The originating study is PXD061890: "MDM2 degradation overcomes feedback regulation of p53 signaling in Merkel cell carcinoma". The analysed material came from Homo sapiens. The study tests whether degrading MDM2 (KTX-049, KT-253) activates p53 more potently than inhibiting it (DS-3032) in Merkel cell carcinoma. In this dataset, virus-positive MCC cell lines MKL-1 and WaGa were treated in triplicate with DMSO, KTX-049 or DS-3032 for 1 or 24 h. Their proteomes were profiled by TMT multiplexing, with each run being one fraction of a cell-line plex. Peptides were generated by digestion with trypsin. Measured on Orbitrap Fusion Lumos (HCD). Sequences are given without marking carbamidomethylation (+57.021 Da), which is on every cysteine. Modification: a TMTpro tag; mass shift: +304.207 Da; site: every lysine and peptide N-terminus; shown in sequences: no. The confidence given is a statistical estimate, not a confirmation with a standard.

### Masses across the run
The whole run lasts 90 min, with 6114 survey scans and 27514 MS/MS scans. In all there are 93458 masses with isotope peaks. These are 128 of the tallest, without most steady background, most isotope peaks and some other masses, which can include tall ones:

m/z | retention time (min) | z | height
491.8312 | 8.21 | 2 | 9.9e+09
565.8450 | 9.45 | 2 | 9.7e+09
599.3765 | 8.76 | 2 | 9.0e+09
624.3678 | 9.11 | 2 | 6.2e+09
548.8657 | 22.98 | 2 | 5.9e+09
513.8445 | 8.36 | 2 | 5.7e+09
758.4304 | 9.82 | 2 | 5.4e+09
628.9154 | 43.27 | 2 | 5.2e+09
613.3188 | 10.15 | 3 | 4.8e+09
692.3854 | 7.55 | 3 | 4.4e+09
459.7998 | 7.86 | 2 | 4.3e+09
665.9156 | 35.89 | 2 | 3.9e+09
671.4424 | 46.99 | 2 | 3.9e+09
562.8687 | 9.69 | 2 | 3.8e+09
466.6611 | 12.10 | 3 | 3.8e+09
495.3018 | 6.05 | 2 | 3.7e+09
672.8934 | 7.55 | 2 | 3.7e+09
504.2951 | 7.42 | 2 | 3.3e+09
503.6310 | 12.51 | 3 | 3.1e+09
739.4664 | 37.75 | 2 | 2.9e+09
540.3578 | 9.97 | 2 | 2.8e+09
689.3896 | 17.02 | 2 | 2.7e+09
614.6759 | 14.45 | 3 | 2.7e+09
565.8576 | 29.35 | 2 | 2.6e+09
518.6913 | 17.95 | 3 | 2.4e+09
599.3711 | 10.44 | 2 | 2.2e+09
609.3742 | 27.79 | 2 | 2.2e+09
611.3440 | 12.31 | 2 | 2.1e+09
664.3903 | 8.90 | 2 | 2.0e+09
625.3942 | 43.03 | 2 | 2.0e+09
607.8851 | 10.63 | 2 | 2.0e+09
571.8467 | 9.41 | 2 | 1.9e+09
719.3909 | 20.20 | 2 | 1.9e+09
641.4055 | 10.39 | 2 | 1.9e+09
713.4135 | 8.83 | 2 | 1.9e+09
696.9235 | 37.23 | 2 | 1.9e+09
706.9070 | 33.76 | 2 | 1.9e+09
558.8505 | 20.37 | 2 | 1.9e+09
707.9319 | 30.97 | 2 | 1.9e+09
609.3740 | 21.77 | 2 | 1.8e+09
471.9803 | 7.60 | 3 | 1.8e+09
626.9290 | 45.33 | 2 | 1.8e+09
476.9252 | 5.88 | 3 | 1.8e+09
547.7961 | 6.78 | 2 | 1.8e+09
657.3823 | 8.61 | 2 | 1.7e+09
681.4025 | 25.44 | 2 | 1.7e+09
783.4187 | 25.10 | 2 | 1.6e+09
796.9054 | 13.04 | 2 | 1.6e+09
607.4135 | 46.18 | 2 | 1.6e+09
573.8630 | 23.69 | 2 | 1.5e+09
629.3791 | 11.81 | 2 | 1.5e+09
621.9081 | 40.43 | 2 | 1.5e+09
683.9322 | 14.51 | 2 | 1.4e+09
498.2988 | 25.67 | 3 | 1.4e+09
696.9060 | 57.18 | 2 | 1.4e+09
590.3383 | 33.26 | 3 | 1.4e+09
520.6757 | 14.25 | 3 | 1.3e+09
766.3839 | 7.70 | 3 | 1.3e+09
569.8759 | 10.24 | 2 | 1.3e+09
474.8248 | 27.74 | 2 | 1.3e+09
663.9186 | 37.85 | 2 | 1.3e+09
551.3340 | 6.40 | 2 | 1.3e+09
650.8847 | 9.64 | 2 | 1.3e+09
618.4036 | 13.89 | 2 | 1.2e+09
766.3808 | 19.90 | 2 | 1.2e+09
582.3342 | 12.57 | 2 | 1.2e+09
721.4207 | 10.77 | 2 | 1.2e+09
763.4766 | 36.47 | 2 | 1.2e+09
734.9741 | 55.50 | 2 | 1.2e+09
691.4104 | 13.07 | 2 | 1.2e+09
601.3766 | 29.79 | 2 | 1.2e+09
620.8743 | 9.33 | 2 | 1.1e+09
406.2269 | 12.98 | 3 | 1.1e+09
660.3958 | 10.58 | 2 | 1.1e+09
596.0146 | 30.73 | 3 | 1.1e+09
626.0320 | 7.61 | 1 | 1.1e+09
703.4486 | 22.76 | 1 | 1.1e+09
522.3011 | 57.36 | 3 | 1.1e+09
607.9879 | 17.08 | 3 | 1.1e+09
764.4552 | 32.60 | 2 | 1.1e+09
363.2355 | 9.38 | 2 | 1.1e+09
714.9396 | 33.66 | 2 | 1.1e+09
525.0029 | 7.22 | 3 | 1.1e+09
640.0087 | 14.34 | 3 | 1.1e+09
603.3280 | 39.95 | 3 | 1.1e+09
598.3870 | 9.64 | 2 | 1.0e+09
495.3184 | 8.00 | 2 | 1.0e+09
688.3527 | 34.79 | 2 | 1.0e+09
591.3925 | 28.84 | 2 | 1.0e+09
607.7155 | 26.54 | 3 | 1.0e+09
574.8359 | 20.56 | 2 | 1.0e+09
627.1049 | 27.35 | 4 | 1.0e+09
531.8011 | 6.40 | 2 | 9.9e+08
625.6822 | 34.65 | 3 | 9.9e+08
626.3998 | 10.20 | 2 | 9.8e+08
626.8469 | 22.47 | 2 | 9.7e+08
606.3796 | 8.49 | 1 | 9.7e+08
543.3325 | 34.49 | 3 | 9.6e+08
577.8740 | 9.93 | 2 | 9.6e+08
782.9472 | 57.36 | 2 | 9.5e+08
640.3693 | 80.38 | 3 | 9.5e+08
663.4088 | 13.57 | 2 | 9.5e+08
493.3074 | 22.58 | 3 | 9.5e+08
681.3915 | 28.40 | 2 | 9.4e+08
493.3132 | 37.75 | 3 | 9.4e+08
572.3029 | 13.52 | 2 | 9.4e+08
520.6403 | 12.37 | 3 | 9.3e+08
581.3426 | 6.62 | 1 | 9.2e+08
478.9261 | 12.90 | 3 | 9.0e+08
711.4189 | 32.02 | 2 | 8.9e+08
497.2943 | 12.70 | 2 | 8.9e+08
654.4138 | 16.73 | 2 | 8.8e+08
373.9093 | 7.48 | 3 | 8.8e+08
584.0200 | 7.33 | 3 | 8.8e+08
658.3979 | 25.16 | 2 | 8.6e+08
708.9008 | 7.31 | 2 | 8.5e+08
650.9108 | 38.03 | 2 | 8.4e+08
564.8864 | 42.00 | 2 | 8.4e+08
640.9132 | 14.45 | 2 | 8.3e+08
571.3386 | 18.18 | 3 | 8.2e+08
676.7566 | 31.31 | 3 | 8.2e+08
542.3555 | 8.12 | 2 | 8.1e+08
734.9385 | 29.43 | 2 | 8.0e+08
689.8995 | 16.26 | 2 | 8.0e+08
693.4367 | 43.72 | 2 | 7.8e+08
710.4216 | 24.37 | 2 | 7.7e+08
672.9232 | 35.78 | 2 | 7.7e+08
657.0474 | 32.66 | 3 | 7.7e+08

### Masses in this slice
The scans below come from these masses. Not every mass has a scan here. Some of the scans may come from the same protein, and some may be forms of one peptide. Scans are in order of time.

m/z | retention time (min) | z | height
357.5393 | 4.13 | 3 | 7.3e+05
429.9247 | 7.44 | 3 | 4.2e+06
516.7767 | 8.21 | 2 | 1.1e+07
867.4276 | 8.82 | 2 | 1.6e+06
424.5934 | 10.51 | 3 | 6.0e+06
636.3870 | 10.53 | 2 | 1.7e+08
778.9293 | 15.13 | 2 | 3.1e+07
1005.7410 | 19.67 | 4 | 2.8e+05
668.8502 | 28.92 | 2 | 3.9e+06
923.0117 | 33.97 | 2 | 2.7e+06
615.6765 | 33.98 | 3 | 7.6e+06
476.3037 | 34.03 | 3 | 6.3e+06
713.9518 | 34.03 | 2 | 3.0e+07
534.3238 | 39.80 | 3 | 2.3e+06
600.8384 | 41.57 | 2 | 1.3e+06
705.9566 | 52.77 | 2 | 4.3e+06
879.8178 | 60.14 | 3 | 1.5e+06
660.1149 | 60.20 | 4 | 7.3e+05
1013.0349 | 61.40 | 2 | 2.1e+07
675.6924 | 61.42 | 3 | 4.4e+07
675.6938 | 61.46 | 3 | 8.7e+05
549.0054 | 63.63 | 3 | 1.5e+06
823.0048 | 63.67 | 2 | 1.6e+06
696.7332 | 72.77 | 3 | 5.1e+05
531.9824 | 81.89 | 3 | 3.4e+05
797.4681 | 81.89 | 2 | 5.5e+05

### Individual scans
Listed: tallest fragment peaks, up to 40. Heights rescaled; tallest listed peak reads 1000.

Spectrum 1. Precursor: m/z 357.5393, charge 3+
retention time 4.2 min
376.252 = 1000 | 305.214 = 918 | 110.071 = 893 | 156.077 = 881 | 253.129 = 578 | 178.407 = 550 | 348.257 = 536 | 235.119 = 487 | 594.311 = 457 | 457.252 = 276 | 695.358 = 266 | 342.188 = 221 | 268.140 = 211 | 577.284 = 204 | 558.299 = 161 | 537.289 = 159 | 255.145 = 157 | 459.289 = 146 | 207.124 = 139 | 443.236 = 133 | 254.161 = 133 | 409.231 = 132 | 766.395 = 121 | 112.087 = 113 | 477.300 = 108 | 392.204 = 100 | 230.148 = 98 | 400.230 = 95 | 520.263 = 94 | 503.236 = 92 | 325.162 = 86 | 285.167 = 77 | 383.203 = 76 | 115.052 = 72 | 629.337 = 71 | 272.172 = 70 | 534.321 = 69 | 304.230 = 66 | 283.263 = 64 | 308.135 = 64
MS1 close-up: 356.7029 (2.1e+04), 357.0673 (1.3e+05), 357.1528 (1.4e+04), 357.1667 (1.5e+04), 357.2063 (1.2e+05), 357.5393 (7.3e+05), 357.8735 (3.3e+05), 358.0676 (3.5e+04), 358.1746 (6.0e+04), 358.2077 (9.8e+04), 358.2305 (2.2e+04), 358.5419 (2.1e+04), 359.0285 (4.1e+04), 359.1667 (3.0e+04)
Peaks accounted for:
ion	m/z
y1	156.077
y2	253.129
y3	409.231
y4	537.289
y5	594.311
y6	695.358
b1	376.252
b2	477.300
b3	534.321
y2-H2O	235.119
y3-NH3	392.204
y4-NH3	520.263
y5-NH3	577.284
b2-H2O	459.289
a1	348.257
int. RP	254.161
int. QR	285.167
int. GQR	342.188
int. TGQR	443.236
imm(H)	110.071
imm(R-NH3)	112.087
whole tag	305.214
Sequence: ATGQRPH
Est. probability: 99%
Alternative assignments: -

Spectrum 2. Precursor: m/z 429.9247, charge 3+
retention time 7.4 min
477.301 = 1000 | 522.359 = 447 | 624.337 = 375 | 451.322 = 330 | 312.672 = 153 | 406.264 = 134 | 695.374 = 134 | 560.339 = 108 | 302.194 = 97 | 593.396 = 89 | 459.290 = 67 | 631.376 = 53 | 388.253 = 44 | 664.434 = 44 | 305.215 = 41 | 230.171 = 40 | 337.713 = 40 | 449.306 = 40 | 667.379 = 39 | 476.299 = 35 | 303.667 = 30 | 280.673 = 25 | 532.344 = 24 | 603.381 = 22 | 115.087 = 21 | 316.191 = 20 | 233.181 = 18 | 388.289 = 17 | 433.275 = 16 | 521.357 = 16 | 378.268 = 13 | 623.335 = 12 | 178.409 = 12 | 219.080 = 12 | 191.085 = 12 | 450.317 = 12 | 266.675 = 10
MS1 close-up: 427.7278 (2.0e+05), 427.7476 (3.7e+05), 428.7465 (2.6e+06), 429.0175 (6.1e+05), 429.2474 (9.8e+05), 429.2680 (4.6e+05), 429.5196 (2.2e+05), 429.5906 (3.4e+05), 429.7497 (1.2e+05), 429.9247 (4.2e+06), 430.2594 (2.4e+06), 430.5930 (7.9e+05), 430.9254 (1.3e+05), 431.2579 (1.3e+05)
Peaks accounted for:
ion	m/z
y1	451.322
y2	522.359
y3	593.396
y4	664.434
b1	406.264
b2	477.301
b3	624.337
b4	695.374
b2-H2O	459.290
b3-CH4SO	560.339
b4-CH4SO	631.376
a1	378.268
a2	449.306
a4	667.379
int. AM(ox)-CO	191.085
int. AM(ox)	219.080
whole tag	305.215
Sequence: TAM(ox)AAAK
Est. probability: 99%
Alternative assignments: -

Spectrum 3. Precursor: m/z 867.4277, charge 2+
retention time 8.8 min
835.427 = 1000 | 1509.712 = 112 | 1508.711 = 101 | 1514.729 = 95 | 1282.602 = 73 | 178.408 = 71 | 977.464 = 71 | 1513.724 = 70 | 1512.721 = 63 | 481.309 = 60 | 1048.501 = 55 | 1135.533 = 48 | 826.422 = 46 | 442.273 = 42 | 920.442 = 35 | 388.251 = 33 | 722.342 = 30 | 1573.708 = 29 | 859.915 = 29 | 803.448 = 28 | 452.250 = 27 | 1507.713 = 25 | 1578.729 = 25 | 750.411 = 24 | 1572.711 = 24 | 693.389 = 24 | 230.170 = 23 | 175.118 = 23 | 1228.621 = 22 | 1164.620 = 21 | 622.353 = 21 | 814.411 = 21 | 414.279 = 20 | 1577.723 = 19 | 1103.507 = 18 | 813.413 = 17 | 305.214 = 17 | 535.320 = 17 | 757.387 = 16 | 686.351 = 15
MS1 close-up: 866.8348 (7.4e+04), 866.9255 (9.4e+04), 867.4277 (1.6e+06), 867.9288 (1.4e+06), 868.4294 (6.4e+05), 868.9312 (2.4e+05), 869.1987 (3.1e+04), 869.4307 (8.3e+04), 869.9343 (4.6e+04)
Peaks accounted for:
ion	m/z
y1	175.118
y8	722.342
y10	920.442
y11	977.464
y12	1048.501
y13	1135.533
y14	1282.602
b1	452.250
b3	686.351
b4	757.387
b5	814.411
b2-CH4SO	535.320
b3-CH4SO	622.353
b4-CH4SO	693.389
b5-CH4SO	750.411
prec-CH4SO 2+	835.427
whole tag	305.214
Sequence: M(ox)FSAGPTGSASSSAR
Est. probability: 99%
Alternative assignments: -

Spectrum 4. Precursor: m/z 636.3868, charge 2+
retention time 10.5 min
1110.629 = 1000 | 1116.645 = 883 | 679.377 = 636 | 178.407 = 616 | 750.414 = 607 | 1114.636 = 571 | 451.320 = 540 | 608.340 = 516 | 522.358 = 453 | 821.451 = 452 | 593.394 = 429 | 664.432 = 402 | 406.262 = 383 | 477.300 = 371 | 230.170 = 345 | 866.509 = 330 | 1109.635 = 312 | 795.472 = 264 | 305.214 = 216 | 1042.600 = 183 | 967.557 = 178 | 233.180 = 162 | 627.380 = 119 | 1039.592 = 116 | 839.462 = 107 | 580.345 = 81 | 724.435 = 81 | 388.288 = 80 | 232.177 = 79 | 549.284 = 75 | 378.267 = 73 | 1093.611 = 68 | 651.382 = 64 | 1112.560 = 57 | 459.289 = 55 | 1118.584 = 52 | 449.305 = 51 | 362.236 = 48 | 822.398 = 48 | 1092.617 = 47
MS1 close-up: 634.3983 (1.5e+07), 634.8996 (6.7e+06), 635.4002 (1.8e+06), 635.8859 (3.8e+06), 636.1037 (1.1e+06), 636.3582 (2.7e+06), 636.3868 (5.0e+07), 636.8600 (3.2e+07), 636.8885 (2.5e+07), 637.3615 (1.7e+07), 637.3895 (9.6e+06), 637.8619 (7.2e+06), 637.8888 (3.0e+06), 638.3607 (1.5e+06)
Against scan 2, this peptide measures about 15.99 Da lighter. The peaks in common include that scan's b1, b2, y1, y2, y3 and y4. Shifted by that mass: that scan's b3 to 608.340, b4 to 679.377.
Peaks accounted for:
ion	m/z
y1	451.320
y2	522.358
y3	593.394
y4	664.432
y5	795.472
y6	866.509
b1	406.262
b2	477.300
b3	608.340
b4	679.377
b5	750.414
b6	821.451
b2-H2O	459.289
a1	378.267
a2	449.305
a3	580.345
a4	651.382
prec-H2O 2+	627.380
whole tag	305.214
Sequence: TAMAAAK
Est. probability: 99%
Alternative assignments: -

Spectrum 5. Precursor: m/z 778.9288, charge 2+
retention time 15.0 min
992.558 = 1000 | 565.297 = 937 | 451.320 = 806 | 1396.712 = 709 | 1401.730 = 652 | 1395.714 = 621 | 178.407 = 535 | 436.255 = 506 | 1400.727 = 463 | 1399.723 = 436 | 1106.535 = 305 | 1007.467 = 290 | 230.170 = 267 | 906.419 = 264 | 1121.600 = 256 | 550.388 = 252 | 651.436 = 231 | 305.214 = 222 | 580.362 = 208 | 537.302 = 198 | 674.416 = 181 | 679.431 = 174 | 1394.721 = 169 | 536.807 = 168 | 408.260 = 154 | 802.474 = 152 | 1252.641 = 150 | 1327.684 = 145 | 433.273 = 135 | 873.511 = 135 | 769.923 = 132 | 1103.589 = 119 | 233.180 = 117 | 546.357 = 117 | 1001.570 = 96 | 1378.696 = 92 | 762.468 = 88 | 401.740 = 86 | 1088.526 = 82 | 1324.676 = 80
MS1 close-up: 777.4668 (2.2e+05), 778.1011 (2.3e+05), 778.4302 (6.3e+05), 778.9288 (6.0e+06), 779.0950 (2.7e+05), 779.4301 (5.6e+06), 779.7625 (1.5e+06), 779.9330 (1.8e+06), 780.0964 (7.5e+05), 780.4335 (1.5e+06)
Peaks accounted for:
ion	m/z
y1	451.320
y2	550.388
y3	651.436
y6	992.558
y7	1121.600
b1	436.255
b2	565.297
b5	906.419
b6	1007.467
b7	1106.535
y4-H2O	762.468
y7-H2O	1103.589
b7-H2O	1088.526
a1	408.260
a2	537.302
prec-H2O 2+	769.923
whole tag	305.214
Sequence: MEPDETVK
Est. probability: 99%
Alternative assignments: -

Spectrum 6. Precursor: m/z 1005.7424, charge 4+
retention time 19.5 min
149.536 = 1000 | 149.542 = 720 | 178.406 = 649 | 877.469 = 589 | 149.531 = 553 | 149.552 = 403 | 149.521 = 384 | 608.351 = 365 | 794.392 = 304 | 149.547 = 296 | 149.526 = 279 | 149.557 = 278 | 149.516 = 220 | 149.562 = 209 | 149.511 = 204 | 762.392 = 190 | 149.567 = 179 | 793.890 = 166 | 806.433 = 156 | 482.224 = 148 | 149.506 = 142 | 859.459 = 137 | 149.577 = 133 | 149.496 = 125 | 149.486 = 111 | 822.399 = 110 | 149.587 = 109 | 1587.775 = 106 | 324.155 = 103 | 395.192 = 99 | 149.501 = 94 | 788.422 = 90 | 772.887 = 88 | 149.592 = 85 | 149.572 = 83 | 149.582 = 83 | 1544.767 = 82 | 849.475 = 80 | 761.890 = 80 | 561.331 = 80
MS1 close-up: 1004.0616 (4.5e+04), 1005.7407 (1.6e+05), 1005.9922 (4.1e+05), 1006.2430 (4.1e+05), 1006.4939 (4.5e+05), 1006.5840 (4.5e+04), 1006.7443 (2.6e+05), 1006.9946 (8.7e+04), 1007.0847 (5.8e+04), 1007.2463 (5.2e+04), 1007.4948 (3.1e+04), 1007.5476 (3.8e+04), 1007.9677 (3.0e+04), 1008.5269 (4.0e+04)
Peaks accounted for:
ion	m/z
y6	608.351
y16 2+	793.890
b3	561.331
b6	806.433
b7	877.469
y16-CH4SO 2+	761.890
b6-H2O	788.422
b7-H2O	859.459
a7	849.475
y16 2+ isotope	794.392
Sequence: AGQGTSAPPEASPTAAPESSTSFPPAPTSGM(ox)SHPPPAAR
Est. probability: 60%
Alternative assignments: anything else (prob. 40%)

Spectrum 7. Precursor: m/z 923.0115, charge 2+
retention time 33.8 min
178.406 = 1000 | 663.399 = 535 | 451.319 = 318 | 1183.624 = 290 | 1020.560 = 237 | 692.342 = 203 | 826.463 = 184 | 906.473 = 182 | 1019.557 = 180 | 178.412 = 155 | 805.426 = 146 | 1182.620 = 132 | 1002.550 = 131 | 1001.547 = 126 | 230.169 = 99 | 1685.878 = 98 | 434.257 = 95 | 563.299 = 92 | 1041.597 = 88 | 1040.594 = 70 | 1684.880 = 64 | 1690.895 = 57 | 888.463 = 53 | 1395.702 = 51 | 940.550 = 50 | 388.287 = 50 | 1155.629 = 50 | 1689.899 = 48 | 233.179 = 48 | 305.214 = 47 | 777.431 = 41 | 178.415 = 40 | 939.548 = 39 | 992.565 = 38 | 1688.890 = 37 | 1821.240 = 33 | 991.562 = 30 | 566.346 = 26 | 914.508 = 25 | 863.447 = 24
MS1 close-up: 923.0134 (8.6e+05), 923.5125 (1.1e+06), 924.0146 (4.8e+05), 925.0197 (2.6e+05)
Peaks accounted for:
ion	m/z
y1	451.319
y2	566.346
y3	663.399
y4	826.463
y5	939.548
y6	1040.594
b1	434.257
b2	563.299
b3	692.342
b4	805.426
b5	906.473
b6	1019.557
b7	1182.620
b5-H2O	888.463
b6-H2O	1001.547
a4	777.431
a6	991.562
whole tag	305.214
b6-H2O isotope	1002.550
y6 isotope	1041.597
Sequence: EEEITLYPDK
Est. probability: 99%
Alternative assignments: -

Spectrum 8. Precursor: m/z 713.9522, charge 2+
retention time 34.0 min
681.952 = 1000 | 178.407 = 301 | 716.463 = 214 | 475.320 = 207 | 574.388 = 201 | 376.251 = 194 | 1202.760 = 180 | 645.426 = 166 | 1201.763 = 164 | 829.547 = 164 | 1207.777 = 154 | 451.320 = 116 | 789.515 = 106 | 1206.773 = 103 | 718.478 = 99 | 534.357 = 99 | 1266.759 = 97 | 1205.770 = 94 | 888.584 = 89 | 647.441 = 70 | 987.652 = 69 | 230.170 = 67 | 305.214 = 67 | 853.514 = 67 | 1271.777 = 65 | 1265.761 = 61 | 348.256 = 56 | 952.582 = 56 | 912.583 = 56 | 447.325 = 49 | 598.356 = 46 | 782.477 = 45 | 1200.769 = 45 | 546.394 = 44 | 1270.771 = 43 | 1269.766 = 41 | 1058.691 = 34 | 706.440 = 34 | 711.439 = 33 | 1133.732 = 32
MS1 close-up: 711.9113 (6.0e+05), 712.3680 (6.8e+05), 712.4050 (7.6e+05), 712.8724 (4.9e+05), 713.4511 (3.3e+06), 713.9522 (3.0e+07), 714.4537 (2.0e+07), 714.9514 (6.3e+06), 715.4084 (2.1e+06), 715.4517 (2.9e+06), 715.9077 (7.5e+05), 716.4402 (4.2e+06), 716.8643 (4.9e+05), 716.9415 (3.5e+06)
Peaks accounted for:
ion	m/z
y1	451.320
y2	598.356
y3	711.439
y4	782.477
y5	853.514
y6	952.582
b1	376.251
b2	475.320
b3	574.388
b4	645.426
b5	716.463
b6	829.547
y2-CH4SO	534.357
y3-CH4SO	647.441
y4-CH4SO	718.478
y5-CH4SO	789.515
y6-CH4SO	888.584
y7-CH4SO	987.652
b7-CH4SO	912.583
a1	348.256
a2	447.325
a3	546.394
prec-CH4SO 2+	681.952
whole tag	305.214
Sequence: AVVAALM(ox)K
Est. probability: 99%
Alternative assignments: -

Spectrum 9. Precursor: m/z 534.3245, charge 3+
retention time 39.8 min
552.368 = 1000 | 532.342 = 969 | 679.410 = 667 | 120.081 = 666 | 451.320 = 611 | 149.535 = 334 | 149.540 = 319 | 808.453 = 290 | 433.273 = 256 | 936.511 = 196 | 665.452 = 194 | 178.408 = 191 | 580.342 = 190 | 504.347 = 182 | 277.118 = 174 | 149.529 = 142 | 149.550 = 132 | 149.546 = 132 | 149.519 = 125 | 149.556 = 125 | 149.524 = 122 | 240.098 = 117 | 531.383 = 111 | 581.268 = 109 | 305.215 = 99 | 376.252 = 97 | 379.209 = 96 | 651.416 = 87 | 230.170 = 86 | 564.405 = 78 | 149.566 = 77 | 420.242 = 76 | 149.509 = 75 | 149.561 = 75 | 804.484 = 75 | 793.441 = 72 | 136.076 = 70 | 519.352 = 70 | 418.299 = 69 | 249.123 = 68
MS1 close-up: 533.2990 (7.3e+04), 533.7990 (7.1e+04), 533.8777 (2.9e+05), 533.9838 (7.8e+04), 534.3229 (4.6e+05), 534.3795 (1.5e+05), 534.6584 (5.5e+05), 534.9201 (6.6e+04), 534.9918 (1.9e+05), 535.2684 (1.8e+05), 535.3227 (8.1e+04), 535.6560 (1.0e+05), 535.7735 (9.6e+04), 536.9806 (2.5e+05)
Peaks accounted for:
ion	m/z
y1	451.320
y2	552.368
y3	665.452
b1	376.252
b2	433.273
b3	532.342
b4	679.410
b5	808.453
b6	936.511
a3	504.347
a4	651.416
int. FE-CO	249.123
int. FE	277.118
imm(F)	120.081
whole tag	305.215
Sequence: AGVFEQITK
Est. probability: 99%
Alternative assignments: -

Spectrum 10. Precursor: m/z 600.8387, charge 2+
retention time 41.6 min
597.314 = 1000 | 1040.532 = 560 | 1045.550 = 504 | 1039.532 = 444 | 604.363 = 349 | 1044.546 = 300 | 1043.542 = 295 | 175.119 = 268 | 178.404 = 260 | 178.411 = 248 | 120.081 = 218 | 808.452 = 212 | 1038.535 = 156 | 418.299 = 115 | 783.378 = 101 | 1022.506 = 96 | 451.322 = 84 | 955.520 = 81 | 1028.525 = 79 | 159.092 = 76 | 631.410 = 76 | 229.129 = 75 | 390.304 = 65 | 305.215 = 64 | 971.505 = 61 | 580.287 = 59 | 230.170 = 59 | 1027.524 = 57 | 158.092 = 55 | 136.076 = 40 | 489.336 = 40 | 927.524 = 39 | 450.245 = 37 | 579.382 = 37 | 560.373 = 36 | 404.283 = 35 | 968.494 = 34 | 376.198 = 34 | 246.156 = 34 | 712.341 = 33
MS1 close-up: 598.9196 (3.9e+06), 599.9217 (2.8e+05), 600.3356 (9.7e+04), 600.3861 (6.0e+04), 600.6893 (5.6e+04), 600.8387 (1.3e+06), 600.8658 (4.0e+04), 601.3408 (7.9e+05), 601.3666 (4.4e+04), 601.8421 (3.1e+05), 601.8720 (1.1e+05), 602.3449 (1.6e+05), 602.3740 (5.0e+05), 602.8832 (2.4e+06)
Peaks accounted for:
ion	m/z
y1	175.119
y2	246.156
y4	450.245
y5	597.314
y6	712.341
y7	783.378
b1	418.299
b2	489.336
b3	604.363
b5	808.452
b6	955.520
y1-NH3	158.092
y2-NH3	229.129
y3-NH3	376.198
y5-NH3	580.287
a1	390.304
a6	927.524
imm(F)	120.081
whole tag	305.215
Sequence: IADFGFAR
Est. probability: 99%
Alternative assignments: -

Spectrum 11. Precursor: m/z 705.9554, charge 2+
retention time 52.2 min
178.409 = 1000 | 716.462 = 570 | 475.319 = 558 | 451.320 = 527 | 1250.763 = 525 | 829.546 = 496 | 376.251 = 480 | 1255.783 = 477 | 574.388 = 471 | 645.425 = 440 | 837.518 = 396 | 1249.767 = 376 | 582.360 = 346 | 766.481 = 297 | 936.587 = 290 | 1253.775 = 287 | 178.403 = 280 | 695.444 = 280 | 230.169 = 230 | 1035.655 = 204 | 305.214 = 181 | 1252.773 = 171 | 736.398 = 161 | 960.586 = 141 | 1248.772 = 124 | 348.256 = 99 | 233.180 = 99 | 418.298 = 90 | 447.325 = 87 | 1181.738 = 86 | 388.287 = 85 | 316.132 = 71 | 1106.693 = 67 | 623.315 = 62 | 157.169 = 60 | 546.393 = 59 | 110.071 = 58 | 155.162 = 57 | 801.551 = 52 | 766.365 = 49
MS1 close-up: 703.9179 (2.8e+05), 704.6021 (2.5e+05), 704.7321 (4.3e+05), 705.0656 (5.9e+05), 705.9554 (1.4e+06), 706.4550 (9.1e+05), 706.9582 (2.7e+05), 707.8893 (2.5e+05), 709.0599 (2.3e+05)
Against scan 8, this peptide measures about 15.99 Da lighter. Shared peaks include scan 8's b1, b2, b3, b4, b5, b6 and y1. Moved by the same mass: scan 8's y2 to 582.360, y3 to 695.444, y4 to 766.481, y5 to 837.518, y6 to 936.587.
Peaks accounted for:
ion	m/z
y1	451.320
y2	582.360
y3	695.444
y4	766.481
y5	837.518
y6	936.587
y7	1035.655
b1	376.251
b2	475.319
b3	574.388
b4	645.425
b5	716.462
b6	829.546
b7	960.586
a1	348.256
a2	447.325
a3	546.393
a6	801.551
whole tag	305.214
Sequence: AVVAALMK
Est. probability: 99%
Alternative assignments: -

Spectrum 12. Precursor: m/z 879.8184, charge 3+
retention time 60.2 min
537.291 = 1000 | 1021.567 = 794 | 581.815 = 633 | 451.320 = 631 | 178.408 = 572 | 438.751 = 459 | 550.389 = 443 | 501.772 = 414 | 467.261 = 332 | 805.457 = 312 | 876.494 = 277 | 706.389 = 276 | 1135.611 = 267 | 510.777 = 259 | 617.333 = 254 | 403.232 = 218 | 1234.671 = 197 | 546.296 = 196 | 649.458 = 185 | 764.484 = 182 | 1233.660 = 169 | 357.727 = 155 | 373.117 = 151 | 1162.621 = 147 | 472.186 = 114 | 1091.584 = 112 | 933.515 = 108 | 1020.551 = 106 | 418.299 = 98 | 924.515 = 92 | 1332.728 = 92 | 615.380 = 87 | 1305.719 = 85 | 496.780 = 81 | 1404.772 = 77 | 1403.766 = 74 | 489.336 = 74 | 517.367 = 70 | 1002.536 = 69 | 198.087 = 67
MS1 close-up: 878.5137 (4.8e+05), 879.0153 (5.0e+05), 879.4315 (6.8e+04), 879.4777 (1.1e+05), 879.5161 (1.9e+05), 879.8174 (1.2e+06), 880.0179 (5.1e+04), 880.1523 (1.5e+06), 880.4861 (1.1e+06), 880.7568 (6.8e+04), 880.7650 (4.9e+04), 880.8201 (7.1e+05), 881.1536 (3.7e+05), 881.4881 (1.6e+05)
Peaks accounted for:
ion	m/z
y1	451.320
y2	550.389
y3	649.458
y4	764.484
y5	924.515
y6	1021.567
y7	1135.611
y8	1234.671
y9	1305.719
b1	418.299
b2	489.336
b4	706.389
b5	805.457
b6	876.494
b7	933.515
b8	1020.551
b9	1091.584
b10	1162.621
b11	1233.660
b12	1332.728
b13	1403.766
b8-H2O	1002.536
int. PCD	373.117
int. PCDV	472.186
b13 isotope	1404.772
Sequence: LAGCVAGSAAAVAVNPCDVVK
Est. probability: 99%
Alternative assignments: -

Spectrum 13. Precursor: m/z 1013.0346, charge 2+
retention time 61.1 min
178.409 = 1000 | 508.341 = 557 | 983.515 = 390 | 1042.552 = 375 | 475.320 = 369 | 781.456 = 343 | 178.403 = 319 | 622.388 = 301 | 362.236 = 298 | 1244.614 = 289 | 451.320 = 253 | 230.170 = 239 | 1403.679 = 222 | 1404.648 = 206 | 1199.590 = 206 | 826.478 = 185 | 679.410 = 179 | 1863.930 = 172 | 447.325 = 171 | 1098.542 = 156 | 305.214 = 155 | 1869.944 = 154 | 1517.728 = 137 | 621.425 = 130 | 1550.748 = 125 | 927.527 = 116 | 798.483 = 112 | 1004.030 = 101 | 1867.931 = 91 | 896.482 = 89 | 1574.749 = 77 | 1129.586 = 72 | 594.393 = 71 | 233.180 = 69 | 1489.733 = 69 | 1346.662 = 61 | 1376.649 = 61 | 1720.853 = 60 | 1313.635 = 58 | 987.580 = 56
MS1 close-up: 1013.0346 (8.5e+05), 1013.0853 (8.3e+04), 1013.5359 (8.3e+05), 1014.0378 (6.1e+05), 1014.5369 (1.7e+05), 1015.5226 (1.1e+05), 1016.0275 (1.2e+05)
Peaks accounted for:
ion	m/z
y1	451.320
y2	508.341
y3	621.425
y4	781.456
y5	896.482
y6	983.515
y7	1098.542
y8	1199.590
y9	1346.662
y10	1403.679
y11	1550.748
b1	362.236
b2	475.320
b3	622.388
b4	679.410
b5	826.478
b6	927.527
b7	1042.552
b8	1129.586
b9	1244.614
b10	1404.648
b11	1517.728
b12	1574.749
a2	447.325
a3	594.393
a5	798.483
a10	1376.649
a11	1489.733
prec-H2O 2+	1004.030
whole tag	305.214
Sequence: GIFGFTDSDCIGK
Est. probability: 99%
Alternative assignments: -

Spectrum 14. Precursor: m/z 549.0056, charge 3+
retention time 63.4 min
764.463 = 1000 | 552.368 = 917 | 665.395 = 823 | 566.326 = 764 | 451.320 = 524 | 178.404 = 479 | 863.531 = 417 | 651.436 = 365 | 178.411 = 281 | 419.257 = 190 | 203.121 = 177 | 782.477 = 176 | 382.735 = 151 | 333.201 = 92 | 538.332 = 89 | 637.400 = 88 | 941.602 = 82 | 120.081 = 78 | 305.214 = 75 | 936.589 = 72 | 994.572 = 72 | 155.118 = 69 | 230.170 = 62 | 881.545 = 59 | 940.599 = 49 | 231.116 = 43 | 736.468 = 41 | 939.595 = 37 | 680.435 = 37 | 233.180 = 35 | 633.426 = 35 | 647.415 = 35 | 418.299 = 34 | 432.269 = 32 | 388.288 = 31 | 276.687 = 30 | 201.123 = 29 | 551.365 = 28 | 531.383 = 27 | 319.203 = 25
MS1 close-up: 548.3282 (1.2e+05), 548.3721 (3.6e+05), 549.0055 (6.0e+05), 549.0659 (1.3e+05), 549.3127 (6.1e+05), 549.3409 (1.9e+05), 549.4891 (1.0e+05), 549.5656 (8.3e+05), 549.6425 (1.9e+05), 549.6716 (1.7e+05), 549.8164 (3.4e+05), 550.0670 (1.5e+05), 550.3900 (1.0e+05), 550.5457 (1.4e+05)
Peaks accounted for:
ion	m/z
y1	451.320
y2	552.368
y2 2+	276.687
y3	651.436
y4	782.477
y5	881.545
b1	419.257
b2	566.326
b3	665.395
b4	764.463
b5	863.531
b6	994.572
y3-H2O	633.426
y4-H2O 2+	382.735
y5-H2O 2+	432.269
a2	538.332
a3	637.400
a4	736.468
int. VT	201.123
int. VM-CO	203.121
int. VM	231.116
imm(F)	120.081
whole tag	305.214
Sequence: NFVVVMVTK
Est. probability: 99%
Alternative assignments: -

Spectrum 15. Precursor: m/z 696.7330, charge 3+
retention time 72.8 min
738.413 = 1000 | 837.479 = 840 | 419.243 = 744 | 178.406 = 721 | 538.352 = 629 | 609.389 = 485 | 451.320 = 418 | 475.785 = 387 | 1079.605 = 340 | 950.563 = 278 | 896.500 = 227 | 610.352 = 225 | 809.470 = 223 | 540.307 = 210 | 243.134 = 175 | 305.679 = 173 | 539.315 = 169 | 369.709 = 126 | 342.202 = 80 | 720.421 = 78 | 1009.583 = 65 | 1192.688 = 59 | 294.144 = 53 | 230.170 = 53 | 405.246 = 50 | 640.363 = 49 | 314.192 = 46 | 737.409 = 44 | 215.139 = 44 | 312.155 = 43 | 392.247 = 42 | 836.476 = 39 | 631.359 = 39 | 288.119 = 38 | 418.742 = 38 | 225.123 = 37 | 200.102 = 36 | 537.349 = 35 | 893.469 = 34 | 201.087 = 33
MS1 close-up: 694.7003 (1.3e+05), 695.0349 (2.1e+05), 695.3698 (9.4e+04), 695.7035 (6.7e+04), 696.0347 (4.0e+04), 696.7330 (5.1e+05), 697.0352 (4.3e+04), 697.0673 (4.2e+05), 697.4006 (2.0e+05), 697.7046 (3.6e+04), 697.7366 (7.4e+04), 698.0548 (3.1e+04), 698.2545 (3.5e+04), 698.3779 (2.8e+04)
Peaks accounted for:
ion	m/z
y1	451.320
y2	538.352
y3	609.389
y5	809.470
y6	896.500
y7	1009.583
b1	392.247
b2	539.315
b3	610.352
b4	738.413
b5	837.479
b6	950.563
b7	1079.605
b8	1192.688
y4-H2O	720.421
int. AQ	200.102
int. AE	201.087
int. LE-CO	215.139
int. LE-H2O	225.123
int. LE	243.134
int. SAE	288.119
int. VLE	342.202
Sequence: SFAQVLELSAEASK
Est. probability: 99%
Alternative assignments: -

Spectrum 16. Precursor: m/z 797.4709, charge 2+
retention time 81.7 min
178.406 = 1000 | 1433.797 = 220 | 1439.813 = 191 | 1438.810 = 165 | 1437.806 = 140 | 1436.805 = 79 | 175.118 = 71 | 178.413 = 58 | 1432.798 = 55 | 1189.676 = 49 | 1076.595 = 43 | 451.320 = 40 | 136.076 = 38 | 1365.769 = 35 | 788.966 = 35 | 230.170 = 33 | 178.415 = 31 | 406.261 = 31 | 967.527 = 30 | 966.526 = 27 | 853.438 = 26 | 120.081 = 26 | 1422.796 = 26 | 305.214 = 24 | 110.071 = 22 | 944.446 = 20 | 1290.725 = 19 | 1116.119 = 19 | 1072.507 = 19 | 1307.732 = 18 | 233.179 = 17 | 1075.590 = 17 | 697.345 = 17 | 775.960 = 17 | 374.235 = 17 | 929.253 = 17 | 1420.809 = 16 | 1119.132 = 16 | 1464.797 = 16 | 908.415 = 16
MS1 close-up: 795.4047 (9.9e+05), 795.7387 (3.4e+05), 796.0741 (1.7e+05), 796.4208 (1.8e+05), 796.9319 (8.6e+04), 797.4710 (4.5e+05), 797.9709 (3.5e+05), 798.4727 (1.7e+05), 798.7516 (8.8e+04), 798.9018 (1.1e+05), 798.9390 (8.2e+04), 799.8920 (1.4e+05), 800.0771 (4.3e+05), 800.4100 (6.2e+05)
Peaks accounted for:
ion	m/z
y1	175.118
y9	1075.590
b1	406.261
b5	853.438
b6	966.526
whole tag	305.214
b6 isotope	967.527
Sequence: TLSSCLLNLIR
Est. probability: 90%
Alternative assignments: -

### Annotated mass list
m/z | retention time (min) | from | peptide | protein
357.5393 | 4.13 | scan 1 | ATGQRPH | WARS1
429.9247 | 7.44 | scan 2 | TAM(ox)AAAK | RPL24
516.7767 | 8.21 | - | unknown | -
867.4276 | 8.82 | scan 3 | M(ox)FSAGPTGSASSSAR | ULK1
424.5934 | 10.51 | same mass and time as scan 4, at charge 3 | TAMAAAK | RPL24
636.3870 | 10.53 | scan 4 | TAMAAAK | RPL24
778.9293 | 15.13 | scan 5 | MEPDETVK | RAD23A
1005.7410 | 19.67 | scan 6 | AGQGTSAPPEASPTAAPESSTSFPPAPTSGM(ox)SHPPPAAR (uncertain) | RAD23A, if the peptide is right
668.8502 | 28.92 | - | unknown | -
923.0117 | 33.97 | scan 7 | EEEITLYPDK | USP7
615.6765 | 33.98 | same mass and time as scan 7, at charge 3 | EEEITLYPDK | USP7
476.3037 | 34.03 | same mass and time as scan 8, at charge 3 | AVVAALM(ox)K | SRPRA
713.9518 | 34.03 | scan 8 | AVVAALM(ox)K | SRPRA
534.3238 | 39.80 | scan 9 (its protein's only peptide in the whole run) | AGVFEQITK | NETO2 (rests on one peptide)
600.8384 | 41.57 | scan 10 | IADFGFAR | ULK1 (or a close relative)
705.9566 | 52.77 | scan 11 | AVVAALMK | SRPRA
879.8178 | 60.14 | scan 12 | LAGCVAGSAAAVAVNPCDVVK | SLC25A22
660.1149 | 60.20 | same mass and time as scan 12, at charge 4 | LAGCVAGSAAAVAVNPCDVVK | SLC25A22
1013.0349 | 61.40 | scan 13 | GIFGFTDSDCIGK | WARS1
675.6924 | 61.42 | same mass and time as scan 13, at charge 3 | GIFGFTDSDCIGK | WARS1
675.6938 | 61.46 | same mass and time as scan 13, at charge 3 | GIFGFTDSDCIGK | WARS1
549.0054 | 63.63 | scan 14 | NFVVVMVTK | RAD23A (or a close relative)
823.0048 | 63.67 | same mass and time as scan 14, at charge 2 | NFVVVMVTK | RAD23A (or a close relative)
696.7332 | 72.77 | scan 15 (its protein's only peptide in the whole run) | SFAQVLELSAEASK | HAUS8 (rests on one peptide)
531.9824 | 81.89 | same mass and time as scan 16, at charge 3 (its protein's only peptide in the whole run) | TLSSCLLNLIR | EXOC6 (rests on one peptide)
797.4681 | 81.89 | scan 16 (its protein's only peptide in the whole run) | TLSSCLLNLIR | EXOC6 (rests on one peptide)

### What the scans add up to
- Scans 1 and 13: 2 peptides of Tryptophan--tRNA ligase, cytoplasmic (WARS1, P23381). These scans cover residues 123-129 and 265-277 of its 471 residues.
- Scans 3 and 10: 2 peptides of Serine/threonine-protein kinase ULK1 (ULK1, O75385). These scans cover residues 163-170 and 773-787 of its 1050 residues. 1 of the peptides could also come from a close relative.
- Scans 5 and 14: 2 peptides of UV excision repair protein RAD23 homolog A (RAD23A, P54725). These scans cover residues 19-26 and 70-78 of its 363 residues. 1 of the peptides could also come from a close relative. Scan 6 may belong here too.